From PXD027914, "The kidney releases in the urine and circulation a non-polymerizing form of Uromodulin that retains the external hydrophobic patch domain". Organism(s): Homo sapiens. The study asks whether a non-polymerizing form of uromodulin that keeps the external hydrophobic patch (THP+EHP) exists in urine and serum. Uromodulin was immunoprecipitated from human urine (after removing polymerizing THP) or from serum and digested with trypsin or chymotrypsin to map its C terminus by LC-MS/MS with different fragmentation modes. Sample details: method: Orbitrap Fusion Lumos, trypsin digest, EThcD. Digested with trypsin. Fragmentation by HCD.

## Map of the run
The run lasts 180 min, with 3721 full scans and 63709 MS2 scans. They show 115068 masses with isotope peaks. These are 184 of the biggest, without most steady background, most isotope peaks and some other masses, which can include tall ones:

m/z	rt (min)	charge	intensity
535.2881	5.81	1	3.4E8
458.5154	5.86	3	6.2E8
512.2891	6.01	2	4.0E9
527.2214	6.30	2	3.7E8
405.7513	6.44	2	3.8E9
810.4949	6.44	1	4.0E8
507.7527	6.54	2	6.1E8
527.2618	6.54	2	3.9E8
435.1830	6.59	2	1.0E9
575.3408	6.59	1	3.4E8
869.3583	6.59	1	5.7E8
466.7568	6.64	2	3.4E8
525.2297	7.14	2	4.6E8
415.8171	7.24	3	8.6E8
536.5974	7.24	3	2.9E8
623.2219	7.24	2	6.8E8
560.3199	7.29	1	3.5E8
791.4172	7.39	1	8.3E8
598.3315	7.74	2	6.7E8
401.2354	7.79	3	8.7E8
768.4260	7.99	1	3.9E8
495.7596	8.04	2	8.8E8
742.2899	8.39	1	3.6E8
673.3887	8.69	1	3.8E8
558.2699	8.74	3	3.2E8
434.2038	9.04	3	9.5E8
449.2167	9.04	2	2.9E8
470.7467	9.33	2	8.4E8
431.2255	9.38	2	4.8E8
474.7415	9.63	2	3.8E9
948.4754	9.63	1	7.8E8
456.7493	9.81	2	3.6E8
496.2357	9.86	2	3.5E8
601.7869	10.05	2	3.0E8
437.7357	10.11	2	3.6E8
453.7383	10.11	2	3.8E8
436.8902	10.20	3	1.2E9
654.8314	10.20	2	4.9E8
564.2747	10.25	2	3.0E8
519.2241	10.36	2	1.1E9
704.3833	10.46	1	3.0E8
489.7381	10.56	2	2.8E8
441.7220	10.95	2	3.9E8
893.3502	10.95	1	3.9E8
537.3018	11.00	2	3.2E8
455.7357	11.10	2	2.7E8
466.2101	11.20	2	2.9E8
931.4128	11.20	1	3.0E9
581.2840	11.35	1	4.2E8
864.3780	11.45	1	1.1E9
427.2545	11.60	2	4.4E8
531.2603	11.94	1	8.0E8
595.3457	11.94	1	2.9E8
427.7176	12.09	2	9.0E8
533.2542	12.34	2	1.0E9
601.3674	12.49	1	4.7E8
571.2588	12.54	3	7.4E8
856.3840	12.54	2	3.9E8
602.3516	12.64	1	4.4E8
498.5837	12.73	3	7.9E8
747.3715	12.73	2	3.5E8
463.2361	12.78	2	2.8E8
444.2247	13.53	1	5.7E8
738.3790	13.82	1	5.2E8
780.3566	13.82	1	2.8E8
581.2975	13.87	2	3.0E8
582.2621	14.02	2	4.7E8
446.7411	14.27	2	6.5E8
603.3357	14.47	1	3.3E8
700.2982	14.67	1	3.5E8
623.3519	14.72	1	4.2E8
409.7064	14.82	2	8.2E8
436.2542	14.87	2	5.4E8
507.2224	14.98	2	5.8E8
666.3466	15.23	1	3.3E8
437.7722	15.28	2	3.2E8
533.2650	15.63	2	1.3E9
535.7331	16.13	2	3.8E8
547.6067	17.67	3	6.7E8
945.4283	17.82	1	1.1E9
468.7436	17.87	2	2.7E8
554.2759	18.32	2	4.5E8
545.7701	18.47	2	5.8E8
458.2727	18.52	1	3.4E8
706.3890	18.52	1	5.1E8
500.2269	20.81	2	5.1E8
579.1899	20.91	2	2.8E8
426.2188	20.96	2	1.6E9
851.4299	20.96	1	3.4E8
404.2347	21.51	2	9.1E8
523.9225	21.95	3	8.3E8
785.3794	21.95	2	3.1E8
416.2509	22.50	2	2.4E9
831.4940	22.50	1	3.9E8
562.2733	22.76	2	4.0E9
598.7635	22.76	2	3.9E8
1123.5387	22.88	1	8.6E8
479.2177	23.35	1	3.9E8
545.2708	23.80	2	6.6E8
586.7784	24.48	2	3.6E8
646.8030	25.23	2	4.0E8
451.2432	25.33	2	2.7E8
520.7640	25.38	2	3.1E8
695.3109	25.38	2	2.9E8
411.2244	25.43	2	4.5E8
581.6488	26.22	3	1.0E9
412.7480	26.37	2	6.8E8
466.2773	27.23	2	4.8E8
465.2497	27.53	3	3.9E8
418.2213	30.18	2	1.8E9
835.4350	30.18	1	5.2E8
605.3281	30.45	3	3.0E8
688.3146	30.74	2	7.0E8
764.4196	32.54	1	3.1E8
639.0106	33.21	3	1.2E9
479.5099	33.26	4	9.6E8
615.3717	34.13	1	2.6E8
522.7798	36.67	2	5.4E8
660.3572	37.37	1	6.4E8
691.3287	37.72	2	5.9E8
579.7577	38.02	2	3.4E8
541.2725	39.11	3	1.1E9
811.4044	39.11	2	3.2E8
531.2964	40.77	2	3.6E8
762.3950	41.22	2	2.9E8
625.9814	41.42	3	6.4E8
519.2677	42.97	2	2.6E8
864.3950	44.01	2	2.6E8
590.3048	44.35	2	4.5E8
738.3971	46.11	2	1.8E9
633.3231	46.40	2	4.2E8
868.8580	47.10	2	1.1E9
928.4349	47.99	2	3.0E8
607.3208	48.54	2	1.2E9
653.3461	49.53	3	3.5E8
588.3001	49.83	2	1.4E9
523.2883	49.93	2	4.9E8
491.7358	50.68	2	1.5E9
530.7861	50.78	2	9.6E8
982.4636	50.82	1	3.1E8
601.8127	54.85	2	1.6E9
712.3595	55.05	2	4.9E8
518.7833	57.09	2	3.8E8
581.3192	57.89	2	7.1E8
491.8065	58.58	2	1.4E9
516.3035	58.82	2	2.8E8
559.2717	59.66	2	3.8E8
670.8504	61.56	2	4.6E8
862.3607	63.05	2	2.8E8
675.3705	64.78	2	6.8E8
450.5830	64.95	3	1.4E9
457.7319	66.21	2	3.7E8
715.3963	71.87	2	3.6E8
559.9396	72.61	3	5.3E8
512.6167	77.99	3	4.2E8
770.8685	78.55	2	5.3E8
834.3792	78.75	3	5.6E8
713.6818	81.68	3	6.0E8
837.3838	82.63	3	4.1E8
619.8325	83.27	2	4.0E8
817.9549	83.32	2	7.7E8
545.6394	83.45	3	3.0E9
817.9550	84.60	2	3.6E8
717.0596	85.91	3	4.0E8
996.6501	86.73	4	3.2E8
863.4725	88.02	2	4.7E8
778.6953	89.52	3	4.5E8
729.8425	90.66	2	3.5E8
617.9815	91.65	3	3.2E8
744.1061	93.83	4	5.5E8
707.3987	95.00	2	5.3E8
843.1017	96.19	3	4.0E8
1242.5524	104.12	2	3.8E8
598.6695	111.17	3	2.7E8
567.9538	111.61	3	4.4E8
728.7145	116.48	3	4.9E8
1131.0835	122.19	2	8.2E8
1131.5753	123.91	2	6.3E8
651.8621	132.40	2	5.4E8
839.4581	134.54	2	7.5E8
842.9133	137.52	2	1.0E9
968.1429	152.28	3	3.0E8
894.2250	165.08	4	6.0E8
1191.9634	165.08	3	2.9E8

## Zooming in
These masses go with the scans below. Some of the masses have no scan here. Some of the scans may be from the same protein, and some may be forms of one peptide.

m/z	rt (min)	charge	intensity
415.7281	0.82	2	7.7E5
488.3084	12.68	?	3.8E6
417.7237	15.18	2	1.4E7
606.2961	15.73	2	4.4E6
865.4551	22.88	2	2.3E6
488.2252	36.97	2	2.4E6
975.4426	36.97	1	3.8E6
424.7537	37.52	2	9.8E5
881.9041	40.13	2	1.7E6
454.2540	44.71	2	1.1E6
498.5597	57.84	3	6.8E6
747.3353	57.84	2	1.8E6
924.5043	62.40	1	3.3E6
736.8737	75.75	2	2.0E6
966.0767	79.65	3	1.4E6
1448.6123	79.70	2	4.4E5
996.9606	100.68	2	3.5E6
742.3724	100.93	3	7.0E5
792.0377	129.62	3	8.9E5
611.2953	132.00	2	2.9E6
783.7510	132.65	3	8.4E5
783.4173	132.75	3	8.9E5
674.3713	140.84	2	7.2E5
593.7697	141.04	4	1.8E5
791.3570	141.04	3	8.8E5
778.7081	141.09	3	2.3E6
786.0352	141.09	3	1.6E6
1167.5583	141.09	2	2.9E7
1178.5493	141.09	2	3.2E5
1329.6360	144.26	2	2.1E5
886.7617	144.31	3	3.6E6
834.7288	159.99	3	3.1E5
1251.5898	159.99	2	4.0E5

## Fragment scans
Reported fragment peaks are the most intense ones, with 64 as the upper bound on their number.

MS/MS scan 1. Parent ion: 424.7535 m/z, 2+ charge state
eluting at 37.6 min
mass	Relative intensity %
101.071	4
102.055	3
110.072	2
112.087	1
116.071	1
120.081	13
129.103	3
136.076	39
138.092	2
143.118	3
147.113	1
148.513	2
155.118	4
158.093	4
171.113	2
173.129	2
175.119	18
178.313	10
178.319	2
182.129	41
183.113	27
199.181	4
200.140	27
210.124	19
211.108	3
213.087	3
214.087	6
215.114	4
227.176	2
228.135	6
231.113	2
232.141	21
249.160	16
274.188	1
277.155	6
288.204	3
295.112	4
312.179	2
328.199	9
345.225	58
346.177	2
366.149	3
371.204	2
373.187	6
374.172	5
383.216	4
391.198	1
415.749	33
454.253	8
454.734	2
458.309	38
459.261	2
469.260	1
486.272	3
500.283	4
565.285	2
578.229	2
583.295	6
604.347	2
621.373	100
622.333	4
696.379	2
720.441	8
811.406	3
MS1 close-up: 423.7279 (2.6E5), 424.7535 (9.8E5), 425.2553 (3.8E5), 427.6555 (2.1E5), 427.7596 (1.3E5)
Plausible peptides:
1) QVYILGR (prob. 99%)
From: Argininosuccinate synthase (ASS1, P00966)
Peak labels: 175.119 (y1); 232.141 (y2); 345.225 (y3); 458.309 (y4); 621.373 (y5); 720.441 (y6); 228.135 (b2); 391.198 (b3); 158.093 (y1-NH3); 215.114 (y2-NH3); 328.199 (y3-NH3); 604.347 (y5-NH3); 210.124 (b2-H2O); 211.108 (b2-NH3); 373.187 (b3-H2O); 374.172 (b3-NH3); 486.272 (b4-H2O); 101.071 (a1); 200.140 (a2); 415.749 (prec-H2O^2); 143.118 (int(LG-CO)); 171.113 (int(LG)); 199.181 (int(IL-CO)); 227.176 (int(IL)); 249.160 (int(YI-CO)); 277.155 (int(YI)); 112.087 (immonium R-NH3); 136.076 (immonium Y)

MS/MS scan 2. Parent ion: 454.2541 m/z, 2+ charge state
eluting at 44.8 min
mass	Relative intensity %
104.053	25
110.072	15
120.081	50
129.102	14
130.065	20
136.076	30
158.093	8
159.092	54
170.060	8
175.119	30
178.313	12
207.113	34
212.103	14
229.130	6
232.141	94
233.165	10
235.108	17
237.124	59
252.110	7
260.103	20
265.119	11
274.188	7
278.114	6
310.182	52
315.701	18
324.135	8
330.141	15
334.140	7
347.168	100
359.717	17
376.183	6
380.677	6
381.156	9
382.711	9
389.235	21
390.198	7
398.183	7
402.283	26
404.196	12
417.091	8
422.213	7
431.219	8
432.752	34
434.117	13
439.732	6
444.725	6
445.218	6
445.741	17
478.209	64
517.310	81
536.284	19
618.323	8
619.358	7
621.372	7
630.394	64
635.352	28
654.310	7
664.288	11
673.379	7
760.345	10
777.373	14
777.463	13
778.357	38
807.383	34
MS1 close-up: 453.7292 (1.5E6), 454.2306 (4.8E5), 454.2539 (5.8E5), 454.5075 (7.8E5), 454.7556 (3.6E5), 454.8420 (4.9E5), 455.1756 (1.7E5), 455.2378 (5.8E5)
Plausible peptides:
1) NYLDKVR (prob. 50%)
2) NYIDKVR (prob. 50%)
These differ only by I and L, which have the same mass.
From: Keratin, type I cytoskeletal 24 (KRT24, Q2M2I5) (or a close relative), a common contaminant
Peak labels for the leading candidate: 175.119 (y1); 274.188 (y2); 402.283 (y3); 517.310 (y4); 630.394 (y5); 315.701 (y5^2); 278.114 (b2); 158.093 (y1-NH3); 260.103 (b2-H2O); 445.741 (prec-NH3^2); 136.076 (immonium Y)

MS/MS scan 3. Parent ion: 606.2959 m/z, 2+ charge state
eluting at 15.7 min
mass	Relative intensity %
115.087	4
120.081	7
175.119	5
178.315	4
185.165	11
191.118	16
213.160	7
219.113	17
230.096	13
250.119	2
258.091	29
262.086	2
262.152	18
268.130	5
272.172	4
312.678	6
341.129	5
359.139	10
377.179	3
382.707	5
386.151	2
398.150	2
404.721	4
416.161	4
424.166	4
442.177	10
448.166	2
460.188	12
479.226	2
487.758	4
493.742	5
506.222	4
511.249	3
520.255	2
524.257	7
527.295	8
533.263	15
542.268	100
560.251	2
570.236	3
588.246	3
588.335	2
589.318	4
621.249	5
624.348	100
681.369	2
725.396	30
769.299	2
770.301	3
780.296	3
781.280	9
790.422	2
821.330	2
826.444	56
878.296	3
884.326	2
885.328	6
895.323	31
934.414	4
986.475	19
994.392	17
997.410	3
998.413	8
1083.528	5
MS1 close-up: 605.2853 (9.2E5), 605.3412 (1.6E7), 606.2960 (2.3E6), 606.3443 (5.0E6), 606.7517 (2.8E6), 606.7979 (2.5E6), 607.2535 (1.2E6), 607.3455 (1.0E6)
Plausible peptides:
1) GAPC(+57.02)TTPPSAPR (prob. 99%)
From: Ephrin type-B receptor 4 (EPHB4, P54760)
Peak labels: 175.119 (y1); 272.172 (y2); 527.295 (y5); 624.348 (y6); 312.678 (y6^2); 725.396 (y7); 826.444 (y8); 986.475 (y9); 493.742 (y9^2); 1083.528 (y10); 542.268 (y10^2); 386.151 (b4); 588.246 (b6); 404.721 (y8-H2O^2); 533.263 (y10-H2O^2); 570.236 (b6-H2O); 560.251 (a6); 230.096 (int(PC(+57.02)-CO)); 258.091 (int(PC(+57.02))); 262.086 (int(C(+57.02)T)); 341.129 (int(PC(+57.02)T-H2O)); 359.139 (int(PC(+57.02)T)); 460.188 (int(PC(+57.02)TT))

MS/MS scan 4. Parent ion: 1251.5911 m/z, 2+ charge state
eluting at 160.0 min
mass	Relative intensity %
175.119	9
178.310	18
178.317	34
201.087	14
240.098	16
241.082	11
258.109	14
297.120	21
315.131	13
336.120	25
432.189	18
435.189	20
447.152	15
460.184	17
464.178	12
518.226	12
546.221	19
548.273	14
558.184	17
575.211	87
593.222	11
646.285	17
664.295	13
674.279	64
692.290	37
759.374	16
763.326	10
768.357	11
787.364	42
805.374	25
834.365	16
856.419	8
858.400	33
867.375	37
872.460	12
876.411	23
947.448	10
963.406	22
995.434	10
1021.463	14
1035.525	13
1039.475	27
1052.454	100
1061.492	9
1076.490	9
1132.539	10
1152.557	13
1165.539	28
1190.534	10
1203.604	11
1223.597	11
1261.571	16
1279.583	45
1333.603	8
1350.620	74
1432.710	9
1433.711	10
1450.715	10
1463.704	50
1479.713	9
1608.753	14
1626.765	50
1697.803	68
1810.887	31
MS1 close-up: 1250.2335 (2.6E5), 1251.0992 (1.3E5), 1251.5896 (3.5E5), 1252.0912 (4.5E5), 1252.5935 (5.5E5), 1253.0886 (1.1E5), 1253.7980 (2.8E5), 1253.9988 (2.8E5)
Plausible peptides:
1) EQGYDVIAYLANIGQKEDFEEA (prob. 99%)
From: Argininosuccinate synthase (ASS1, P00966)
Peak labels: 867.375 (y7); 995.434 (y8); 1052.454 (y9); 1165.539 (y10); 1279.583 (y11); 1350.620 (y12); 1463.704 (y13); 1626.765 (y14); 1697.803 (y15); 1810.887 (y16); 258.109 (b2); 315.131 (b3); 593.222 (b5); 692.290 (b6); 805.374 (b7); 876.411 (b8); 1039.475 (b9); 1152.557 (b10); 1223.597 (b11); 1450.715 (b13); 201.087 (y2-H2O); 1261.571 (y11-H2O); 1333.603 (y12-NH3); 1608.753 (y14-H2O); 240.098 (b2-H2O); 241.082 (b2-NH3); 297.120 (b3-H2O); 460.184 (b4-H2O); 575.211 (b5-H2O); 674.279 (b6-H2O); 787.364 (b7-H2O); 858.400 (b8-H2O); 1021.463 (b9-H2O); 1432.710 (b13-H2O); 664.295 (a6); 336.120 (int(GYD)); 435.189 (int(GYDV)); 464.178 (int(QGYD)); 1433.711 (b13-H2O M+1)

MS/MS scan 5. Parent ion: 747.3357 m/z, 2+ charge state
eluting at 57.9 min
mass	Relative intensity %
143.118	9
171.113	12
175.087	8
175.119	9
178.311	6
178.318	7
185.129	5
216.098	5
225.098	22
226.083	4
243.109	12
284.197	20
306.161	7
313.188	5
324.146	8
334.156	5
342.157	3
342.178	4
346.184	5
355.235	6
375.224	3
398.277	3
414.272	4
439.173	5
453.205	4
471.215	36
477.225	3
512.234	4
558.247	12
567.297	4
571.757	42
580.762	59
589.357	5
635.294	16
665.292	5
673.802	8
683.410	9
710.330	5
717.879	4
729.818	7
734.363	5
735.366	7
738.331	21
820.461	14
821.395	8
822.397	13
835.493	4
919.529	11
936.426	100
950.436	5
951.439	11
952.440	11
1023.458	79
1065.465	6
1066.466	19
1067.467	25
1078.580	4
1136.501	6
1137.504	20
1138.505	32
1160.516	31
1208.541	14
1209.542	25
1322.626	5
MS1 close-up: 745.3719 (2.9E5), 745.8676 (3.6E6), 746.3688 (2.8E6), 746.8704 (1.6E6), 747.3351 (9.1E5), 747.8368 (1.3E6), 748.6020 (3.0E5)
Plausible peptides:
1) FWHSPEC(+57.02)EFVR (prob. 99%)
From: Argininosuccinate synthase (ASS1, P00966)
Peak labels: 175.119 (y1); 710.330 (y5); 936.426 (y7); 1023.458 (y8); 512.234 (y8^2); 1160.516 (y9); 580.762 (y9^2); 673.802 (y10^2); 334.156 (b2); 471.215 (b3); 558.247 (b4); 571.757 (y9-H2O^2); 665.292 (y10-NH3^2); 453.205 (b3-H2O); 306.161 (a2); 738.331 (prec-H2O^2); 225.098 (int(HS)); 324.146 (int(WH))

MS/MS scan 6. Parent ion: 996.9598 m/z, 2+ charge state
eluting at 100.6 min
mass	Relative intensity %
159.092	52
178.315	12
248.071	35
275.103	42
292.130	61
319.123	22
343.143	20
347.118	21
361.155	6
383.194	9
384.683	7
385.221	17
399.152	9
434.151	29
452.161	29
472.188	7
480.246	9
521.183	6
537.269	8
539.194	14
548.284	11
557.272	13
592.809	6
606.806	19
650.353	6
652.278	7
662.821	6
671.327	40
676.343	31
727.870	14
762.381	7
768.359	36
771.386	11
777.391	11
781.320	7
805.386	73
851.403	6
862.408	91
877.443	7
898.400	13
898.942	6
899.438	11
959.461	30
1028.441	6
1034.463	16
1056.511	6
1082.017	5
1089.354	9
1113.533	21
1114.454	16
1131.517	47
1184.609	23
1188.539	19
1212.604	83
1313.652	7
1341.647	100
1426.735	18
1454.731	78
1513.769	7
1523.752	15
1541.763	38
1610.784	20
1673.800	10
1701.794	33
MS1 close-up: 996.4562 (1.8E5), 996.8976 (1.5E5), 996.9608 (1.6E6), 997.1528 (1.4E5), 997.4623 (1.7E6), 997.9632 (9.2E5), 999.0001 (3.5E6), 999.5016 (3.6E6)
Plausible peptides:
1) RLDYQEGPPGVEISC(+57.02)WS (prob. 99%)
From: Inter-alpha-trypsin inhibitor heavy chain H4 (ITIH4, Q14624)
Peak labels: 292.130 (y2); 452.161 (y3); 539.194 (y4); 652.278 (y5); 781.320 (y6); 1034.463 (y9); 1131.517 (y10); 1188.539 (y11); 385.221 (b3); 548.284 (b4); 676.343 (b5); 805.386 (b6); 862.408 (b7); 959.461 (b8); 1056.511 (b9); 1113.533 (b10); 557.272 (b10^2); 1212.604 (b11); 606.806 (b11^2); 1341.647 (b12); 671.327 (b12^2); 1454.731 (b13); 727.870 (b13^2); 1541.763 (b14); 771.386 (b14^2); 1701.794 (b15); 851.403 (b15^2); 434.151 (y3-H2O); 521.183 (y4-H2O); 662.821 (b12-NH3^2); 1523.752 (b14-H2O); 762.381 (b14-H2O^2); 777.391 (a6); 1184.609 (a11); 1313.652 (a12); 1426.735 (a13); 1513.769 (a14); 1673.800 (a15); 248.071 (int(SC(+57.02))); 319.123 (int(C(+57.02)W-CO)); 343.143 (int(ISC(+57.02)-H2O)); 347.118 (int(C(+57.02)W)); 361.155 (int(ISC(+57.02))); 383.194 (int(PGVE)); 480.246 (int(PPGVE)); 159.092 (immonium W)

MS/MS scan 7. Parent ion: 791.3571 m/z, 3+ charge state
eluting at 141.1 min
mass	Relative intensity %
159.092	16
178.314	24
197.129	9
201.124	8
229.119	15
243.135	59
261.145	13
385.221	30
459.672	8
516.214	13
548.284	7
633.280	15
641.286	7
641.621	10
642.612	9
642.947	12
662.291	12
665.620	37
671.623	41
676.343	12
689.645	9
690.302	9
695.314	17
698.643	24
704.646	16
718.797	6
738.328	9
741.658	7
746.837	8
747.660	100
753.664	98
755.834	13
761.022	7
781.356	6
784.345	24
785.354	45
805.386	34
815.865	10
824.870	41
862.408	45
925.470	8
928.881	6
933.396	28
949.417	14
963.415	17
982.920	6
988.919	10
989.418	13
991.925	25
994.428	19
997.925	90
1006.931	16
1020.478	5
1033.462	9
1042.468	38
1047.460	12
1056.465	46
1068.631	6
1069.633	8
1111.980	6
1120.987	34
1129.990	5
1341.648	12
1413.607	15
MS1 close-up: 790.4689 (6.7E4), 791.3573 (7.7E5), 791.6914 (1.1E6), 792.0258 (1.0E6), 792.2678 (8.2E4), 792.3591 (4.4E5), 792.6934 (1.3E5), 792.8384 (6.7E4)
Compared with scan 6, this peptide measures about 379.14 Da heavier. Recurring here: that scan's b3, b4, b5, b6 and b7. Moved by the same mass, divided by the ion's charge: that scan's b10^2 to 746.837 (b13^2 here), y9 to 1413.607 (y12 here).
Plausible peptides:
1) RLDYQEGPPGVEISC(+57.02)WSVEL with a calcium ion in place of two protons (+37.947 Da) (unlocalised) (prob. 90%)
From: Inter-alpha-trypsin inhibitor heavy chain H4 (ITIH4, Q14624)
Peak labels: 261.145 (y2); 1413.607 (y12); 385.221 (b3); 548.284 (b4); 676.343 (b5); 805.386 (b6); 862.408 (b7); 690.302 (b12^2); 746.837 (b13^2); 963.415 (b16^2); 1006.931 (b17^2); 1056.465 (b18^2); 1120.987 (b19^2); 243.135 (y2-H2O); 738.328 (b13-NH3^2); 781.356 (b14-H2O^2); 997.925 (b17-H2O^2); 1047.460 (b18-H2O^2); 1111.980 (b19-H2O^2); 785.354 (prec-H2O^3); 159.092 (immonium W)

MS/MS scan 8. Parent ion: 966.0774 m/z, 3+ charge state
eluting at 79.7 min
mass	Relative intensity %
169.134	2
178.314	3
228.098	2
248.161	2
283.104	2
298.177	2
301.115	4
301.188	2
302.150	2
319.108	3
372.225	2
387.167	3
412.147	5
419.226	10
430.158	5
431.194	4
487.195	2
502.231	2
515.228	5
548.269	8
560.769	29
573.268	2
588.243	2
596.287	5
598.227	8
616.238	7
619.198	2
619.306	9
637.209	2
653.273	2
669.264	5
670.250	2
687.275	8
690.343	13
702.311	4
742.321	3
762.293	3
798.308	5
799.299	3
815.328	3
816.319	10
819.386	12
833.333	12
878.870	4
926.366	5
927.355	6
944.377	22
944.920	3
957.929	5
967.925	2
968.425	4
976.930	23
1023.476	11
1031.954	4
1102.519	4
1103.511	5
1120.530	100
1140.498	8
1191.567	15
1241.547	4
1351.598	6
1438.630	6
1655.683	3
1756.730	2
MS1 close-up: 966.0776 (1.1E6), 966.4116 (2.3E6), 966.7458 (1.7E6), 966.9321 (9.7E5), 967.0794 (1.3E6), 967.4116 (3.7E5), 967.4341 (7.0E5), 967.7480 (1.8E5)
Plausible peptides:
1) EDGQWAEQPVTGC(+57.02)SC(+57.02)APGFEAAEGNTK (prob. 99%)
From: Ephrin type-B receptor 4 (EPHB4, P54760)
Peak labels: 248.161 (y2); 419.226 (y4); 548.269 (y5); 619.306 (y6); 690.343 (y7); 819.386 (y8); 1023.476 (y10); 1120.530 (y11); 560.769 (y11^2); 1191.567 (y12); 596.287 (y12^2); 1351.598 (y13); 1438.630 (y14); 1655.683 (y16); 1756.730 (y17); 878.870 (y17^2); 976.930 (y19^2); 430.158 (b4); 616.238 (b5); 687.275 (b6); 816.319 (b7); 944.377 (b8); 1140.498 (b10); 1241.547 (b11); 1102.519 (y11-H2O); 1103.511 (y11-NH3); 967.925 (y19-H2O^2); 968.425 (y19-NH3^2); 1031.954 (y20-H2O^2); 412.147 (b4-H2O); 598.227 (b5-H2O); 669.264 (b6-H2O); 670.250 (b6-NH3); 798.308 (b7-H2O); 799.299 (b7-NH3); 926.366 (b8-H2O); 927.355 (b8-NH3); 588.243 (a5); 298.177 (int(PVT)); 301.115 (int(DGQ)); 302.150 (int(PGF)); 319.108 (int(TGC(+57.02))); 387.167 (int(WAE)); 431.194 (int(PGFE)); 487.195 (int(DGQW)); 502.231 (int(PGFEA)); 515.228 (int(QWAE)); 573.268 (int(PGFEAA))

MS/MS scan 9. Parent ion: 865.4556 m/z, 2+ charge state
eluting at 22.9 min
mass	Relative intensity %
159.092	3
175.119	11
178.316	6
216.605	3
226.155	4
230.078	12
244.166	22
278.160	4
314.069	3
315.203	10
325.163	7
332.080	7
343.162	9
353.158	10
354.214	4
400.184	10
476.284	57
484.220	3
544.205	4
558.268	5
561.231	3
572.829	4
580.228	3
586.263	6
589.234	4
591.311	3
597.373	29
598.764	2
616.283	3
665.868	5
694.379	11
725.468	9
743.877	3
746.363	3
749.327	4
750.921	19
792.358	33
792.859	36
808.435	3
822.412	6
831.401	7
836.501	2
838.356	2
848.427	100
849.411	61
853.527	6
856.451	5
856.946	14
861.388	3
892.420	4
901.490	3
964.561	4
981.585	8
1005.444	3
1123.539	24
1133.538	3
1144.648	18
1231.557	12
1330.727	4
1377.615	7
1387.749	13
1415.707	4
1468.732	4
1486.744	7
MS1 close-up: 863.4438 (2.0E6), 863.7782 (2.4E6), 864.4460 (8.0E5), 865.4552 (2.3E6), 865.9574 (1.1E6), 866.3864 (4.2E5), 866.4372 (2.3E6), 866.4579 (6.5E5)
Plausible peptides:
1) NDLGWYQQKPGKAPK (prob. 99%)
From: Immunoglobulin kappa variable 1-6 (IGKV1-6, A0A0C4DH72) (or a close relative)
Peak labels: 244.166 (y2); 315.203 (y3); 597.373 (y6); 725.468 (y7); 853.527 (y8); 981.585 (y9); 1144.648 (y10); 572.829 (y10^2); 1330.727 (y11); 665.868 (y11^2); 1387.749 (y12); 694.379 (y12^2); 750.921 (y13^2); 808.435 (y14^2); 230.078 (b2); 343.162 (b3); 400.184 (b4); 586.263 (b5); 749.327 (b6); 1005.444 (b8); 1133.538 (b9); 1415.707 (b12); 1486.744 (b13); 743.877 (b13^2); 226.155 (y2-H2O); 836.501 (y8-NH3); 964.561 (y9-NH3); 558.268 (b9-H2O^2); 1468.732 (b13-H2O); 856.451 (prec-H2O^2); 856.946 (prec-NH3^2); 354.214 (int(QKP)); 159.092 (immonium W)

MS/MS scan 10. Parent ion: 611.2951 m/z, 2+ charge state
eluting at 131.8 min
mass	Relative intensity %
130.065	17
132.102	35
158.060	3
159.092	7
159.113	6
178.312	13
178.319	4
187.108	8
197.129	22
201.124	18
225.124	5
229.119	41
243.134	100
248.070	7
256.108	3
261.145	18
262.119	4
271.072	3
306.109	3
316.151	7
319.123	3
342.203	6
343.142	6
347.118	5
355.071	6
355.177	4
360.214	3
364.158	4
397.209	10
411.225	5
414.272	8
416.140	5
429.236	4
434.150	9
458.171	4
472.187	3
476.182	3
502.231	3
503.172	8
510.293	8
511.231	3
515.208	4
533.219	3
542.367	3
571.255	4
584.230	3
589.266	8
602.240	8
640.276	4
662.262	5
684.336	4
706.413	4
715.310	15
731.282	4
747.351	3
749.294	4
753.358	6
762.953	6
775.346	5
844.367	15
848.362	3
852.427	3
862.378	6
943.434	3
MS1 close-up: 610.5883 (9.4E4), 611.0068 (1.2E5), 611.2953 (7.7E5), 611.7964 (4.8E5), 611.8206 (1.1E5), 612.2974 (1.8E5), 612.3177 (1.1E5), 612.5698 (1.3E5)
Plausible peptides:
1) VEISC(+57.02)WSVEL (prob. 99%)
From: Inter-alpha-trypsin inhibitor heavy chain H4 (ITIH4, Q14624)
Peak labels: 132.102 (y1); 261.145 (y2); 360.214 (y3); 229.119 (b2); 342.203 (b3); 429.236 (b4); 589.266 (b5); 775.346 (b6); 862.378 (b7); 243.134 (y2-H2O); 411.225 (b4-H2O); 571.255 (b5-H2O); 844.367 (b7-H2O); 943.434 (b8-H2O); 201.124 (a2); 747.351 (a6); 159.113 (int(SV-CO)); 187.108 (int(SV)); 248.070 (int(SC(+57.02))); 316.151 (int(SVE)); 319.123 (int(C(+57.02)W-CO)); 347.118 (int(C(+57.02)W)); 416.140 (int(SC(+57.02)W-H2O)); 434.150 (int(SC(+57.02)W)); 502.231 (int(WSVE)); 533.219 (int(C(+57.02)WSV)); 159.092 (immonium W)

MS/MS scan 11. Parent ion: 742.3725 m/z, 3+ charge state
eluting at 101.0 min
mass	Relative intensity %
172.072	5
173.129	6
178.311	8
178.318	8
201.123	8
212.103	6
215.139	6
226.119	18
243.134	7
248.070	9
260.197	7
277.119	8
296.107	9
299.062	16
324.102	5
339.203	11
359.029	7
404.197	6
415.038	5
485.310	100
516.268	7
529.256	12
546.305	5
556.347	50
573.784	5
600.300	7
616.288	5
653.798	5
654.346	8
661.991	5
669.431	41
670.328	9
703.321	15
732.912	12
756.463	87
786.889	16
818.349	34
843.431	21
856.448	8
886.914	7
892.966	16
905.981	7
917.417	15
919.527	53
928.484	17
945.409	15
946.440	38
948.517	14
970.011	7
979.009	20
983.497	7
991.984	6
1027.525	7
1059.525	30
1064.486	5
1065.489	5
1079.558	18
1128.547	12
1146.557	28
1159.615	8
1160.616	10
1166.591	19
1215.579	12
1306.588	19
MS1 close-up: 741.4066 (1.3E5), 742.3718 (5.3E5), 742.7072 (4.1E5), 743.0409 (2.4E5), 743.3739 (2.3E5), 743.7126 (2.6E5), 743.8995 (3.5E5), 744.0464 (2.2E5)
Plausible peptides:
1) GNDQVRFELSC(+57.02)YSLAPQIK (prob. 99%)
From: Argininosuccinate synthase (ASS1, P00966)
Peak labels: 260.197 (y2); 485.310 (y4); 556.347 (y5); 669.431 (y6); 756.463 (y7); 919.527 (y8); 1079.558 (y9); 1166.591 (y10); 856.448 (y14^2); 905.981 (y15^2); 970.011 (y16^2); 1027.525 (y17^2); 172.072 (b2); 670.328 (b6); 946.440 (b8); 1059.525 (b9); 1146.557 (b10); 573.784 (b10^2); 1306.588 (b11); 653.798 (b11^2); 1128.547 (b10-H2O); 173.129 (int(LS-CO)); 201.123 (int(LS)); 215.139 (int(EL-CO)); 226.119 (int(PQ)); 243.134 (int(EL)); 248.070 (int(SC(+57.02))); 277.119 (int(FE)); 296.107 (int(C(+57.02)Y-CO)); 324.102 (int(C(+57.02)Y)); 339.203 (int(PQI)); 546.305 (int(RFEL))

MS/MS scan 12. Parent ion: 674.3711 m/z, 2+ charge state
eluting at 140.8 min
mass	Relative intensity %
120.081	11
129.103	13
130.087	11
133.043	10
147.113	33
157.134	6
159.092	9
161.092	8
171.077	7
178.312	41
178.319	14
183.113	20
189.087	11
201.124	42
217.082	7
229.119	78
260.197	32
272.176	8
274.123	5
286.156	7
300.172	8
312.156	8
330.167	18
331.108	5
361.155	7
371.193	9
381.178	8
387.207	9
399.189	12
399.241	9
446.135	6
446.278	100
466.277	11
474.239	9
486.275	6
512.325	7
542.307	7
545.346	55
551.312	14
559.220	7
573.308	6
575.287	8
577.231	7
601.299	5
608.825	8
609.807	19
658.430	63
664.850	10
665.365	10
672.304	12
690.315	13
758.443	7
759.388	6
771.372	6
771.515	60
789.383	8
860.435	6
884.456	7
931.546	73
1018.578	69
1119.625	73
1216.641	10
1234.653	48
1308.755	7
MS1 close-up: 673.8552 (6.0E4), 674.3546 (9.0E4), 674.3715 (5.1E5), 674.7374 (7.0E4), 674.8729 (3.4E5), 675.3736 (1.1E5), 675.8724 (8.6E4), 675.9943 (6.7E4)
Plausible peptides:
1) LDTSC(+57.02)ILVWLK (prob. 99%)
From: Argininosuccinate synthase (ASS1, P00966)
Peak labels: 147.113 (y1); 260.197 (y2); 446.278 (y3); 545.346 (y4); 658.430 (y5); 771.515 (y6); 931.546 (y7); 466.277 (y7^2); 1018.578 (y8); 1119.625 (y9); 1234.653 (y10); 229.119 (b2); 330.167 (b3); 577.231 (b5); 690.315 (b6); 129.103 (y1-H2O); 130.087 (y1-NH3); 551.312 (y9-H2O^2); 1216.641 (y10-H2O); 608.825 (y10-H2O^2); 312.156 (b3-H2O); 399.189 (b4-H2O); 559.220 (b5-H2O); 672.304 (b6-H2O); 884.456 (b8-H2O); 201.124 (a2); 665.365 (prec-H2O^2); 161.092 (int(TS-CO)); 171.077 (int(TS-H2O)); 189.087 (int(TS)); 217.082 (int(DT)); 272.176 (int(WL-CO)); 274.123 (int(C(+57.02)I)); 286.156 (int(VW)); 300.172 (int(WL)); 361.155 (int(SC(+57.02)I)); 387.207 (int(C(+57.02)IL)); 399.241 (int(LVW)); 474.239 (int(SC(+57.02)IL)); 486.275 (int(C(+57.02)ILV)); 512.325 (int(ILVW)); 133.043 (immonium C(cam)); 159.092 (immonium W)

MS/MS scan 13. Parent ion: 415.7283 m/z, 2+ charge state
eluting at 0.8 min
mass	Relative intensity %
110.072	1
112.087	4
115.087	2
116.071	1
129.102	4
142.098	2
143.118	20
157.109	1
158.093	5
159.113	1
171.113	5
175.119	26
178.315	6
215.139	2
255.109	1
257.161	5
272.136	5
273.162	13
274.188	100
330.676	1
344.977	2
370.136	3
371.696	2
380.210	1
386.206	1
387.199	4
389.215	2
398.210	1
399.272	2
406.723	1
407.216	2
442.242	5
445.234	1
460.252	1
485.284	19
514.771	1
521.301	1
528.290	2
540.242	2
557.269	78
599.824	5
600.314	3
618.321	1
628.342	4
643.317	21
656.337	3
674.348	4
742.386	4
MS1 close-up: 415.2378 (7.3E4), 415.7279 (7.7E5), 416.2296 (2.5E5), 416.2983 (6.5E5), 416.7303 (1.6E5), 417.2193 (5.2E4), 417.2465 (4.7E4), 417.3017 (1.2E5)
Plausible peptides:
1) AVDRDVR (prob. 99%)
From: Delta-aminolevulinic acid dehydratase (ALAD, P13716)
Peak labels: 175.119 (y1); 274.188 (y2); 389.215 (y3); 273.162 (y4^2); 330.676 (y5^2); 380.210 (y6^2); 171.113 (b2); 442.242 (b4); 557.269 (b5); 656.337 (b6); 157.109 (y1-H2O); 158.093 (y1-NH3); 257.161 (y2-NH3); 528.290 (y4-NH3); 643.317 (y5-NH3); 742.386 (y6-NH3); 371.696 (y6-NH3^2); 540.242 (b5-NH3); 143.118 (a2); 628.342 (a6); 406.723 (prec-H2O^2); 407.216 (prec-NH3^2); 272.136 (int(DR)); 112.087 (immonium R-NH3)

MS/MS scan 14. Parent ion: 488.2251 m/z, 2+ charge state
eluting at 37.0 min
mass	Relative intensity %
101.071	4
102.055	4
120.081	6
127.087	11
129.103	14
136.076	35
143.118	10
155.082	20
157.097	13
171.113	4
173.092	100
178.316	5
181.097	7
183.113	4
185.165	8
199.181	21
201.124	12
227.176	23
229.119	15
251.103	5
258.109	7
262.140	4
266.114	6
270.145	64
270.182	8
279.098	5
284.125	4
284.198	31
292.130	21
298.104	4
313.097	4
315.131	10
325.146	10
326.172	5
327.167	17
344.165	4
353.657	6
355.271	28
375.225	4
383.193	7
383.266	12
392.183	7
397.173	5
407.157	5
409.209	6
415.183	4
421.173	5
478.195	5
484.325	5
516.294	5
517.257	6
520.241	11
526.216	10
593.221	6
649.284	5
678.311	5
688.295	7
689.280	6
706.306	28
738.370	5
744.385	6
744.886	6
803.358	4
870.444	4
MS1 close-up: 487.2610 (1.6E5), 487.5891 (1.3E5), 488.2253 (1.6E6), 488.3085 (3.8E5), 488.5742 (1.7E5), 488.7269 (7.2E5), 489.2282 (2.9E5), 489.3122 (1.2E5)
Plausible peptides:
1) LDYQEGPPG (prob. 99%)
From: Inter-alpha-trypsin inhibitor heavy chain H4 (ITIH4, Q14624)
Peak labels: 173.092 (y2); 270.145 (y3); 327.167 (y4); 229.119 (b2); 392.183 (b3); 520.241 (b4); 649.284 (b5); 706.306 (b6); 803.358 (b7); 155.082 (y2-H2O); 688.295 (b6-H2O); 689.280 (b6-NH3); 201.124 (a2); 678.311 (a6); 251.103 (int(DY-CO)); 258.109 (int(QE)); 266.114 (int(EGP-H2O)); 279.098 (int(DY)); 284.125 (int(EGP)); 292.130 (int(YQ)); 315.131 (int(QEG)); 407.157 (int(DYQ)); 421.173 (int(YQE)); 478.195 (int(YQEG)); 101.071 (immonium Q); 102.055 (immonium E); 136.076 (immonium Y)

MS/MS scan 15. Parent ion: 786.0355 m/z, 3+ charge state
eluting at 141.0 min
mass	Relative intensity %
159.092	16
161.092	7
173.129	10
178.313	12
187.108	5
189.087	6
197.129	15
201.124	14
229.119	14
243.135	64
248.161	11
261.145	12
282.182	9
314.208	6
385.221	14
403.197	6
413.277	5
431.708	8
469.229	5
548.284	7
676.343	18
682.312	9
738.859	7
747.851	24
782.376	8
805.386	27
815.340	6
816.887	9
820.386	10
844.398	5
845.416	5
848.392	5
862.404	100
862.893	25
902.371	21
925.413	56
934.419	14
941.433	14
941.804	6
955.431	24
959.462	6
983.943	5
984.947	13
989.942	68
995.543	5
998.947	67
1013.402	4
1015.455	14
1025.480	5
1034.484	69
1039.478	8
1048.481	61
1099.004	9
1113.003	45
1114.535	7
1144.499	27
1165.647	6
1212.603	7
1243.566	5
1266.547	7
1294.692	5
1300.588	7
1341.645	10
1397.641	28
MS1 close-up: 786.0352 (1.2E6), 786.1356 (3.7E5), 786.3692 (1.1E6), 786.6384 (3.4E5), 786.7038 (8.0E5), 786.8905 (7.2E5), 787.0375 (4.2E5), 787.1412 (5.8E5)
Compared with scan 7, the neutral mass is about 15.96 Da lighter. The peaks in common include scan 7's b3, b4, b5, b6, b7 and y2. Shifted by that mass, divided by the ion's charge: that scan's b12^2 to 682.312, b13^2 to 738.859, b16^2 to 955.431, b17^2 to 998.947, b18^2 to 1048.481.
Plausible peptides:
1) RLDYQEGPPGVEISC(+57.02)WSVEL + a sodium ion in place of a proton (+21.982 Da) (site open) (prob. 90%)
From: Inter-alpha-trypsin inhibitor heavy chain H4 (ITIH4, Q14624)
Peak labels: 261.145 (y2); 1144.499 (y9); 1243.566 (y10); 1300.588 (y11); 1397.641 (y12); 385.221 (b3); 548.284 (b4); 676.343 (b5); 805.386 (b6); 403.197 (b6^2); 862.404 (b7); 431.708 (b7^2); 959.462 (b8); 1212.603 (b11); 682.312 (b12^2); 738.859 (b13^2); 782.376 (b14^2); 955.431 (b16^2); 998.947 (b17^2); 1048.481 (b18^2); 1113.003 (b19^2); 243.135 (y2-H2O); 844.398 (b7-H2O); 1039.478 (b9-NH3); 989.942 (b17-H2O^2); 173.129 (int(IS-CO)); 187.108 (int(SV)); 201.124 (int(IS)); 229.119 (int(LD)); 159.092 (immonium W)

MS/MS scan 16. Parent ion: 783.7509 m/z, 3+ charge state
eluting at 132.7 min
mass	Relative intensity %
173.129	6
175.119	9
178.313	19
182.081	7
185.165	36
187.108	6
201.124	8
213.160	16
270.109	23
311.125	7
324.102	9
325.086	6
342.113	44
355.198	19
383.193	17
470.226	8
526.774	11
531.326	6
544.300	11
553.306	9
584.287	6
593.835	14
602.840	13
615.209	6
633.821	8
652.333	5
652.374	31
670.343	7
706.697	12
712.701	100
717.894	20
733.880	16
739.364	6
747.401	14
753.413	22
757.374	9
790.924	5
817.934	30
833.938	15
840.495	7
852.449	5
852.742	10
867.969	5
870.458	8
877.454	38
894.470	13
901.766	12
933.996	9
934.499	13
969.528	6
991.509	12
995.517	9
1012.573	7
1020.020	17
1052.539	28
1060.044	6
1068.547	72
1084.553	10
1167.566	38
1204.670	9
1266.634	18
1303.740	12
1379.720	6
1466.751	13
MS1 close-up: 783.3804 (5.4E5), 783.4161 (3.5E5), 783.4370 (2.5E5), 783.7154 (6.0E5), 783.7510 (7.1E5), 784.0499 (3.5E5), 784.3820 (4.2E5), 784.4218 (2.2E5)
Plausible peptides:
1) IVPGDISSLSLVN(+0.98)GTFSEIKDR via the M+1 peak (prob. 90%)
From: Leucine-rich repeat LGI family member 2 (LGI2, Q8N0V4)
Peak labels: 175.119 (y1); 531.326 (y4); 747.401 (y6); 894.470 (y7); 995.517 (y8); 1052.539 (y9); 526.774 (y9^2); 1167.566 (y10); 584.287 (y10^2); 1266.634 (y11); 633.821 (y11^2); 1379.720 (y12); 1466.751 (y13); 733.880 (y13^2); 833.938 (y15^2); 877.454 (y16^2); 933.996 (y17^2); 991.509 (y18^2); 1020.020 (y19^2); 1068.547 (y20^2); 712.701 (y20^3); 213.160 (b2); 969.528 (b10); 1060.044 (y20-NH3^2); 185.165 (a2); 173.129 (int(IS-CO)); 201.124 (int(IS)); 270.109 (int(PGD)); 383.193 (int(PGDI)); 470.226 (int(PGDIS)); 934.499 (y17^2 M+1)

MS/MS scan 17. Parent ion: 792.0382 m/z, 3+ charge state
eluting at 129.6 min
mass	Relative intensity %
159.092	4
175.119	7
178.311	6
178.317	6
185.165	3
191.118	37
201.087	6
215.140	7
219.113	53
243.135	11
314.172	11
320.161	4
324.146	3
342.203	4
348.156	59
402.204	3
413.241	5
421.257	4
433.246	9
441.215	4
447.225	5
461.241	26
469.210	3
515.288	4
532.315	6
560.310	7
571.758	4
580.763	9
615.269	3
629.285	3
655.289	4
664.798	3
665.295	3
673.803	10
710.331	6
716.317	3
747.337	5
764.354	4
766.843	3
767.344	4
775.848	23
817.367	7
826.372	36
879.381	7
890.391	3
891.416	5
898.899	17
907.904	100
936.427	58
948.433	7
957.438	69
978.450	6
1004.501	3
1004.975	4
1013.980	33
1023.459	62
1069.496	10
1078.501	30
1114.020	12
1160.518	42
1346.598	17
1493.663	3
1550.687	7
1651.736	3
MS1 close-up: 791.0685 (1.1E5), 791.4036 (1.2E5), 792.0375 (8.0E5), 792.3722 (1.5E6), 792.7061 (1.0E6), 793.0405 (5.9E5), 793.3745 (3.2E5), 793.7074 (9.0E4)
Against scan 5, the neutral mass is about 880.44 Da heavier. Shared peaks include that scan's y1, y5, y7, y8, y9, y9^2 and y10^2.
Plausible peptides:
1) FAELVYTGFWHSPEC(+57.02)EFVR (prob. 99%)
From: Argininosuccinate synthase (ASS1, P00966)
Peak labels: 175.119 (y1); 421.257 (y3); 710.331 (y5); 936.427 (y7); 1023.459 (y8); 1160.518 (y9); 580.763 (y9^2); 1346.598 (y10); 673.803 (y10^2); 1493.663 (y11); 747.337 (y11^2); 1550.687 (y12); 775.848 (y12^2); 1651.736 (y13); 826.372 (y13^2); 907.904 (y14^2); 957.438 (y15^2); 1013.980 (y16^2); 1078.501 (y17^2); 1114.020 (y18^2); 219.113 (b2); 348.156 (b3); 461.241 (b4); 560.310 (b5); 571.758 (y9-H2O^2); 664.798 (y10-H2O^2); 665.295 (y10-NH3^2); 766.843 (y12-H2O^2); 817.367 (y13-H2O^2); 898.899 (y14-H2O^2); 948.433 (y15-H2O^2); 1004.975 (y16-H2O^2); 1069.496 (y17-H2O^2); 191.118 (a2); 320.161 (a3); 433.246 (a4); 532.315 (a5); 201.087 (int(AE)); 215.140 (int(EL-CO)); 243.135 (int(EL)); 314.172 (int(AEL)); 324.146 (int(WH)); 342.203 (int(ELV)); 413.241 (int(AELV)); 469.210 (int(YTGF)); 159.092 (immonium W); 767.344 (y12-H2O^2 M+1)

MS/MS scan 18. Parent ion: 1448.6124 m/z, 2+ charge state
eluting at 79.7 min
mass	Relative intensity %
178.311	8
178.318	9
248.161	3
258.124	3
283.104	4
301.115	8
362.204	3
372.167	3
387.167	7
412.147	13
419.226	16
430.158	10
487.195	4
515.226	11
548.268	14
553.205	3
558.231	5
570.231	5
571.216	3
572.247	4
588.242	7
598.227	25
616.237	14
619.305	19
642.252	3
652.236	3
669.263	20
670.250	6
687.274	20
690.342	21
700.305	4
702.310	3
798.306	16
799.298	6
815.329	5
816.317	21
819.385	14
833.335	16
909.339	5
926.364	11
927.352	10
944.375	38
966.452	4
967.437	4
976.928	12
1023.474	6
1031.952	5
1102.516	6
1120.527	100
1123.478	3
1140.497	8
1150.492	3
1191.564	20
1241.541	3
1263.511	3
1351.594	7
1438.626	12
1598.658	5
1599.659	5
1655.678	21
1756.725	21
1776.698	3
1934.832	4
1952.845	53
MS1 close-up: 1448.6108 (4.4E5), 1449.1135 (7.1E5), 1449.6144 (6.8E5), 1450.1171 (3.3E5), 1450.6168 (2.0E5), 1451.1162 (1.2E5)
Same neutral mass as scan 8, at another charge and at about the same time. Recurring here: scan 8's y10, y11, y12, y13, y14, y16, y17 and y19^2.
Plausible peptides:
1) EDGQWAEQPVTGC(+57.02)SC(+57.02)APGFEAAEGNTK (prob. 99%)
From: Ephrin type-B receptor 4 (EPHB4, P54760)
Peak labels: 248.161 (y2); 362.204 (y3); 419.226 (y4); 548.268 (y5); 619.305 (y6); 690.342 (y7); 819.385 (y8); 966.452 (y9); 1023.474 (y10); 1120.527 (y11); 1191.564 (y12); 1351.594 (y13); 1438.626 (y14); 1598.658 (y15); 1655.678 (y16); 1756.725 (y17); 1952.845 (y19); 976.928 (y19^2); 430.158 (b4); 616.237 (b5); 687.274 (b6); 816.317 (b7); 944.375 (b8); 1140.497 (b10); 1241.541 (b11); 1776.698 (b16); 1102.516 (y11-H2O); 1934.832 (y19-H2O); 1031.952 (y20-H2O^2); 412.147 (b4-H2O); 598.227 (b5-H2O); 669.263 (b6-H2O); 670.250 (b6-NH3); 798.306 (b7-H2O); 926.364 (b8-H2O); 927.352 (b8-NH3); 1123.478 (b10-NH3); 588.242 (a5); 258.124 (int(WA)); 301.115 (int(DGQ)); 372.167 (int(GQW)); 387.167 (int(WAE)); 487.195 (int(DGQW)); 515.226 (int(QWAE)); 1599.659 (y15 M+1)

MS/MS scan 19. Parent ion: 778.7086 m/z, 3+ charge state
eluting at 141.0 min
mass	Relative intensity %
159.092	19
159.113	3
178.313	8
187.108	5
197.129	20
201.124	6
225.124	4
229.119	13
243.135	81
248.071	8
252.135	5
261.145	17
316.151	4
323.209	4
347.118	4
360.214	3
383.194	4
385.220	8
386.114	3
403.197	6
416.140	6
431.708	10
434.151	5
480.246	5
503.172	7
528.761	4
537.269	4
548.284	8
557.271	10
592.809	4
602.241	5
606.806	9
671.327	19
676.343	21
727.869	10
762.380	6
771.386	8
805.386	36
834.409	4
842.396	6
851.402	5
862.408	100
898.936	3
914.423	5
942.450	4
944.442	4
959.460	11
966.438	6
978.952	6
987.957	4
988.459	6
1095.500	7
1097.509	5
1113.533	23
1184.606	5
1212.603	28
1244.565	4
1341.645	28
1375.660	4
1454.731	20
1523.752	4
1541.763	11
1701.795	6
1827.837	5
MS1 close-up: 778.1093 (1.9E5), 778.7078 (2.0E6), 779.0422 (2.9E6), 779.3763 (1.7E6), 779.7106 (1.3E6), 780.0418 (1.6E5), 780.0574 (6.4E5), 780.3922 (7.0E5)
Relative to scan 15, the neutral mass is about 21.98 Da lighter. Recurring here: scan 15's b5, b6, b6^2, b7, b7^2, b8, b11 and y2. Moved by the same mass, divided by the ion's charge: scan 15's b12^2 to 671.327, b13^2 to 727.869, b14^2 to 771.386, b16^2 to 944.442, b17^2 to 987.957.
Plausible peptides:
1) RLDYQEGPPGVEISC(+57.02)WSVEL (prob. 99%)
From: Inter-alpha-trypsin inhibitor heavy chain H4 (ITIH4, Q14624)
Peak labels: 261.145 (y2); 360.214 (y3); 1375.660 (y12); 385.220 (b3); 548.284 (b4); 676.343 (b5); 805.386 (b6); 403.197 (b6^2); 862.408 (b7); 431.708 (b7^2); 959.460 (b8); 528.761 (b9^2); 1113.533 (b10); 557.271 (b10^2); 1212.603 (b11); 606.806 (b11^2); 1341.645 (b12); 671.327 (b12^2); 1454.731 (b13); 727.869 (b13^2); 1541.763 (b14); 771.386 (b14^2); 1701.795 (b15); 851.402 (b15^2); 944.442 (b16^2); 987.957 (b17^2); 243.135 (y2-H2O); 1523.752 (b14-H2O); 762.380 (b14-H2O^2); 842.396 (b15-H2O^2); 978.952 (b17-H2O^2); 834.409 (a7); 1184.606 (a11); 159.113 (int(SV-CO)); 187.108 (int(SV)); 201.124 (int(IS)); 229.119 (int(LD)); 248.071 (int(SC(+57.02))); 252.135 (int(GPP)); 316.151 (int(SVE)); 347.118 (int(C(+57.02)W)); 383.194 (int(PGVE)); 416.140 (int(SC(+57.02)W-H2O)); 434.151 (int(SC(+57.02)W)); 480.246 (int(PPGVE)); 159.092 (immonium W); 988.459 (b17^2 M+1)

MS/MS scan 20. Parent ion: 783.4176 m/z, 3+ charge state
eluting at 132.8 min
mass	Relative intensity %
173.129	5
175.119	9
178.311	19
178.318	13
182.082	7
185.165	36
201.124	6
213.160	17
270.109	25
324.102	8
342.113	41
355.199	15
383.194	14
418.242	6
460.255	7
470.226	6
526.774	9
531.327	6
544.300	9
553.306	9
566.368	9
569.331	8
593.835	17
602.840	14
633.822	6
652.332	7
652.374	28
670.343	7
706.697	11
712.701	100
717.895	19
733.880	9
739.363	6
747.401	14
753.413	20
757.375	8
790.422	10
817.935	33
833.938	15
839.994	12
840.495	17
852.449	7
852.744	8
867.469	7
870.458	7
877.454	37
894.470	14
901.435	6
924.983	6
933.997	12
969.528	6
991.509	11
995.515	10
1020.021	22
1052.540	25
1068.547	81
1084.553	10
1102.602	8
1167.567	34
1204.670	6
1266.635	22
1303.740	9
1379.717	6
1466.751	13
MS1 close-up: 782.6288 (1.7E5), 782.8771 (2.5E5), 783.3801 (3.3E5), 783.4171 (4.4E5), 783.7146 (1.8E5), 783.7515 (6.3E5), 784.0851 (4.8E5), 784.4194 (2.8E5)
Plausible peptides:
1) IVPGDISSLSLVN(+0.98)GTFSEIKDR (prob. 99%)
From: Leucine-rich repeat LGI family member 2 (LGI2, Q8N0V4)
Peak labels: 175.119 (y1); 418.242 (y3); 531.327 (y4); 747.401 (y6); 894.470 (y7); 995.515 (y8); 1052.540 (y9); 526.774 (y9^2); 1167.567 (y10); 1266.635 (y11); 633.822 (y11^2); 1379.717 (y12); 1466.751 (y13); 733.880 (y13^2); 790.422 (y14^2); 833.938 (y15^2); 877.454 (y16^2); 933.997 (y17^2); 991.509 (y18^2); 1020.021 (y19^2); 1068.547 (y20^2); 712.701 (y20^3); 213.160 (b2); 969.528 (b10); 924.983 (y17-H2O^2); 185.165 (a2); 173.129 (int(IS-CO)); 201.124 (int(IS)); 270.109 (int(PGD)); 383.194 (int(PGDI)); 470.226 (int(PGDIS))

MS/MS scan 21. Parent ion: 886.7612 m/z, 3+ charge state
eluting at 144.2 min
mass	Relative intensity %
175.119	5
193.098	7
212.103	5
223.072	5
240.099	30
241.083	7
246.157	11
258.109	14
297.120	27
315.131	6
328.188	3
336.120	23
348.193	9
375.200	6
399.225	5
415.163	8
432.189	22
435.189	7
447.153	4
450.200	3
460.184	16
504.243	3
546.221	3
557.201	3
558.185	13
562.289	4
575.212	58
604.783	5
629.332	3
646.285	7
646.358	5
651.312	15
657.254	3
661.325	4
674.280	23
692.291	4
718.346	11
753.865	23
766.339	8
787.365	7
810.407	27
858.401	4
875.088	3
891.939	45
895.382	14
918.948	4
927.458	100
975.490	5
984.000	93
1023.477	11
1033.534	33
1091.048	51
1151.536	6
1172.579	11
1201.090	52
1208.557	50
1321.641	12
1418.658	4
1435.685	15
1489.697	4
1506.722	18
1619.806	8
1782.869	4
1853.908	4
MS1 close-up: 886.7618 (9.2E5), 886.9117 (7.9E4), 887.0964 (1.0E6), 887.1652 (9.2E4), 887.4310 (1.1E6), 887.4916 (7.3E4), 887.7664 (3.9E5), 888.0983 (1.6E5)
Compared with scan 4, the neutral mass is about 156.09 Da heavier. Recurring here: that scan's b2, b3 and b6. Moved by the same mass: that scan's y7 to 1023.477 (y8 here), y8 to 1151.536 (y9 here), y9 to 1208.557 (y10 here), y10 to 1321.641 (y11 here), y11 to 1435.685 (y12 here).
Plausible peptides:
1) EQGYDVIAYLANIGQKEDFEEAR (prob. 99%)
From: Argininosuccinate synthase (ASS1, P00966)
Peak labels: 175.119 (y1); 246.157 (y2); 375.200 (y3); 504.243 (y4); 651.312 (y5); 766.339 (y6); 895.382 (y7); 1023.477 (y8); 1151.536 (y9); 1208.557 (y10); 604.783 (y10^2); 1321.641 (y11); 661.325 (y11^2); 1435.685 (y12); 718.346 (y12^2); 1506.722 (y13); 753.865 (y13^2); 1619.806 (y14); 810.407 (y14^2); 1782.869 (y15); 891.939 (y15^2); 1853.908 (y16); 927.458 (y16^2); 984.000 (y17^2); 1033.534 (y18^2); 1091.048 (y19^2); 1172.579 (y20^2); 1201.090 (y21^2); 258.109 (b2); 315.131 (b3); 692.291 (b6); 1418.658 (y12-NH3); 1489.697 (y13-NH3); 918.948 (y16-NH3^2); 975.490 (y17-NH3^2); 240.099 (b2-H2O); 241.083 (b2-NH3); 297.120 (b3-H2O); 460.184 (b4-H2O); 575.212 (b5-H2O); 674.280 (b6-H2O); 787.365 (b7-H2O); 858.401 (b8-H2O); 328.188 (int(DVI)); 336.120 (int(GYD)); 348.193 (int(IAY)); 399.225 (int(DVIA)); 435.189 (int(GYDV))

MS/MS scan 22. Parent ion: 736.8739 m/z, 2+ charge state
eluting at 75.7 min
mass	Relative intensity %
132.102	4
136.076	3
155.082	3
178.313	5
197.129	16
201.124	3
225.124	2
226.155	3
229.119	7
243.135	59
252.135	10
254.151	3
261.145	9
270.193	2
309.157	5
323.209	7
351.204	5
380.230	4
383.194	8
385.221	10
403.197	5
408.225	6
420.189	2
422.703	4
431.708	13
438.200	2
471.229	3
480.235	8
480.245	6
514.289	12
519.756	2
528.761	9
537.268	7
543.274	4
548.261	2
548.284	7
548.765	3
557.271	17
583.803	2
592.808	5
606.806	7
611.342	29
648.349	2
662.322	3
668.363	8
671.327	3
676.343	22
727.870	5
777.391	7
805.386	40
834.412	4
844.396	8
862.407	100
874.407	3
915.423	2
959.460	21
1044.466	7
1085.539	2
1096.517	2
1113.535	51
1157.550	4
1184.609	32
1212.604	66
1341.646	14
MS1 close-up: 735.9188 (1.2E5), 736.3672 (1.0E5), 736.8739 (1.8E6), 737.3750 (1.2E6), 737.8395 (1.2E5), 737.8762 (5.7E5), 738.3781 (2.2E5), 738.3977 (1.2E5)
Compared with scan 6, this peptide measures about 520.17 Da lighter. The peaks in common include scan 6's b7, b8, b10, b10^2, b11, b11^2, b12 and b12^2. Moved by the same mass: that scan's y5 to 132.102 (y1 here), y6 to 261.145 (y2 here), y9 to 514.289 (y5 here), y10 to 611.342 (y6 here), y11 to 668.363 (y7 here).
Plausible peptides:
1) RLDYQEGPPGVEI (prob. 99%)
From: Inter-alpha-trypsin inhibitor heavy chain H4 (ITIH4, Q14624)
Peak labels: 132.102 (y1); 261.145 (y2); 514.289 (y5); 611.342 (y6); 668.363 (y7); 270.193 (b2); 385.221 (b3); 548.284 (b4); 676.343 (b5); 805.386 (b6); 403.197 (b6^2); 862.407 (b7); 431.708 (b7^2); 959.460 (b8); 480.235 (b8^2); 528.761 (b9^2); 1113.535 (b10); 557.271 (b10^2); 1212.604 (b11); 606.806 (b11^2); 1341.646 (b12); 671.327 (b12^2); 243.135 (y2-H2O); 844.396 (b7-H2O); 422.703 (b7-H2O^2); 471.229 (b8-H2O^2); 519.756 (b9-H2O^2); 1096.517 (b10-NH3); 548.261 (b10-H2O^2); 662.322 (b12-H2O^2); 648.349 (a5); 777.391 (a6); 834.412 (a7); 1085.539 (a10); 1184.609 (a11); 727.870 (prec-H2O^2); 155.082 (int(GP)); 201.124 (int(LD-CO)); 229.119 (int(LD)); 252.135 (int(GPP)); 254.151 (int(PGV)); 309.157 (int(GPPG)); 351.204 (int(PPGV)); 383.194 (int(PGVE)); 480.245 (int(PPGVE)); 136.076 (immonium Y)

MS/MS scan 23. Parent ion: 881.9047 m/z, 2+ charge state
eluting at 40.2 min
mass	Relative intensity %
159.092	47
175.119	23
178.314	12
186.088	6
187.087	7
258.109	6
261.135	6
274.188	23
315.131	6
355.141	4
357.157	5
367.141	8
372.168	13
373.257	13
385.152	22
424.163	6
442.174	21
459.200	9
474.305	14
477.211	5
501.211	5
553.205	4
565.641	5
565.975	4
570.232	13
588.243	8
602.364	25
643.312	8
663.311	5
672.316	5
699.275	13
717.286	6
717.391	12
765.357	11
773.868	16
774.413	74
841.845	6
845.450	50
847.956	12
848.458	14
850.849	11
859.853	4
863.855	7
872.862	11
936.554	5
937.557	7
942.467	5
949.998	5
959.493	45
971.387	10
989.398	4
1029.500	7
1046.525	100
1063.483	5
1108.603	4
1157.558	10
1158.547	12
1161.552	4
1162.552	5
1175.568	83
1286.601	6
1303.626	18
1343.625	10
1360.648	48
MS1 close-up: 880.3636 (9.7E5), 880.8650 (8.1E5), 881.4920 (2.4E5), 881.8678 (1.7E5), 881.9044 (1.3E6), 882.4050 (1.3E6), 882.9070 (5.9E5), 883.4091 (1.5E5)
Plausible peptides:
1) ESWGQESNAGN(+0.98)QTVVR (prob. 98%)
From: N-acetyllactosaminide beta-1,3-N-acetylglucosaminyltransferase 2 (B3GNT2, Q9NY97)
Peak labels: 175.119 (y1); 274.188 (y2); 373.257 (y3); 474.305 (y4); 602.364 (y5); 717.391 (y6); 774.413 (y7); 845.450 (y8); 959.493 (y9); 1046.525 (y10); 1175.568 (y11); 1303.626 (y12); 1360.648 (y13); 773.868 (y14^2); 588.243 (b5); 717.286 (b6); 989.398 (b9); 942.467 (y9-NH3); 1029.500 (y10-NH3); 1157.558 (y11-H2O); 1158.547 (y11-NH3); 1286.601 (y12-NH3); 643.312 (y12-H2O^2); 1343.625 (y13-NH3); 672.316 (y13-NH3^2); 765.357 (y14-NH3^2); 385.152 (b3-H2O); 442.174 (b4-H2O); 570.232 (b5-H2O); 699.275 (b6-H2O); 971.387 (b9-H2O); 186.088 (int(GQ)); 258.109 (int(QE)); 315.131 (int(GQE)); 372.168 (int(WGQ)); 459.200 (int(SWGQ)); 501.211 (int(WGQE)); 159.092 (immonium W)

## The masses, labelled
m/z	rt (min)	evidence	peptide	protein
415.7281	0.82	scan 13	AVDRDVR	ALAD
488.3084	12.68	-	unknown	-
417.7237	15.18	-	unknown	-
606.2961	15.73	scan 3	GAPC(+57.02)TTPPSAPR	EPHB4
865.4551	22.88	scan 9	NDLGWYQQKPGKAPK	IGKV1-6 (or a close relative)
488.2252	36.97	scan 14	LDYQEGPPG	ITIH4
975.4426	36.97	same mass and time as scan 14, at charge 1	LDYQEGPPG	ITIH4
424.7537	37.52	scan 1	QVYILGR	ASS1
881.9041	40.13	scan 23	ESWGQESNAGN(+0.98)QTVVR	B3GNT2
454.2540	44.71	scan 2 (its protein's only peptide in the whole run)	NYLDKVR (I or L uncertain)	KRT24 (or a close relative), a contaminant (rests on one peptide)
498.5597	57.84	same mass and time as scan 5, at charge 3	FWHSPEC(+57.02)EFVR	ASS1
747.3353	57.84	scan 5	FWHSPEC(+57.02)EFVR	ASS1
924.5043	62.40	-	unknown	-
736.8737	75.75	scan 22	RLDYQEGPPGVEI	ITIH4
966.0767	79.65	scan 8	EDGQWAEQPVTGC(+57.02)SC(+57.02)APGFEAAEGNTK	EPHB4
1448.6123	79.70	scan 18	EDGQWAEQPVTGC(+57.02)SC(+57.02)APGFEAAEGNTK	EPHB4
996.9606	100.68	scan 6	RLDYQEGPPGVEISC(+57.02)WS	ITIH4
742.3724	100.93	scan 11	GNDQVRFELSC(+57.02)YSLAPQIK	ASS1
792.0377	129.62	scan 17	FAELVYTGFWHSPEC(+57.02)EFVR	ASS1
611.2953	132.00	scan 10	VEISC(+57.02)WSVEL	ITIH4
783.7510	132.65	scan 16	IVPGDISSLSLVN(+0.98)GTFSEIKDR via the M+1 peak	LGI2
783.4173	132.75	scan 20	IVPGDISSLSLVN(+0.98)GTFSEIKDR	LGI2
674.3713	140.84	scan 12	LDTSC(+57.02)ILVWLK	ASS1
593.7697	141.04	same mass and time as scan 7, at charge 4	RLDYQEGPPGVEISC(+57.02)WSVEL + a calcium ion in place of two protons (+37.947 Da) (site open)	ITIH4
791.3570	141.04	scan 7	RLDYQEGPPGVEISC(+57.02)WSVEL, carrying a calcium ion in place of two protons (+37.947 Da) at an undetermined site	ITIH4
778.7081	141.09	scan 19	RLDYQEGPPGVEISC(+57.02)WSVEL	ITIH4
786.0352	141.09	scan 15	RLDYQEGPPGVEISC(+57.02)WSVEL with a sodium ion in place of a proton (+21.982 Da) (unlocalised)	ITIH4
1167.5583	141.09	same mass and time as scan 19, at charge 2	RLDYQEGPPGVEISC(+57.02)WSVEL	ITIH4
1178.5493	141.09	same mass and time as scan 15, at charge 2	RLDYQEGPPGVEISC(+57.02)WSVEL + a sodium ion in place of a proton (+21.982 Da) (site open)	ITIH4
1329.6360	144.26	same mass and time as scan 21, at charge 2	EQGYDVIAYLANIGQKEDFEEAR	ASS1
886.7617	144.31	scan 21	EQGYDVIAYLANIGQKEDFEEAR	ASS1
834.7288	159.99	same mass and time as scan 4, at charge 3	EQGYDVIAYLANIGQKEDFEEA	ASS1
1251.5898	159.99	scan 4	EQGYDVIAYLANIGQKEDFEEA	ASS1

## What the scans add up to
- Scans 1, 4, 5, 11, 12, 17 and 21: 7 peptides of Argininosuccinate synthase (ASS1, P00966). These scans cover residues 15-48, 122-140, 317-335 and 357-363 of its 412 residues.
- Scans 3, 8 and 18: 2 peptides of Ephrin type-B receptor 4 (EPHB4, P54760). These scans cover residues 241-267 and 317-328 of its 987 residues.
- Scans 6, 7, 10, 14, 15, 19 and 22: 5 peptides of Inter-alpha-trypsin inhibitor heavy chain H4 (ITIH4, Q14624). These scans cover residues 911-930 of its 930 residues.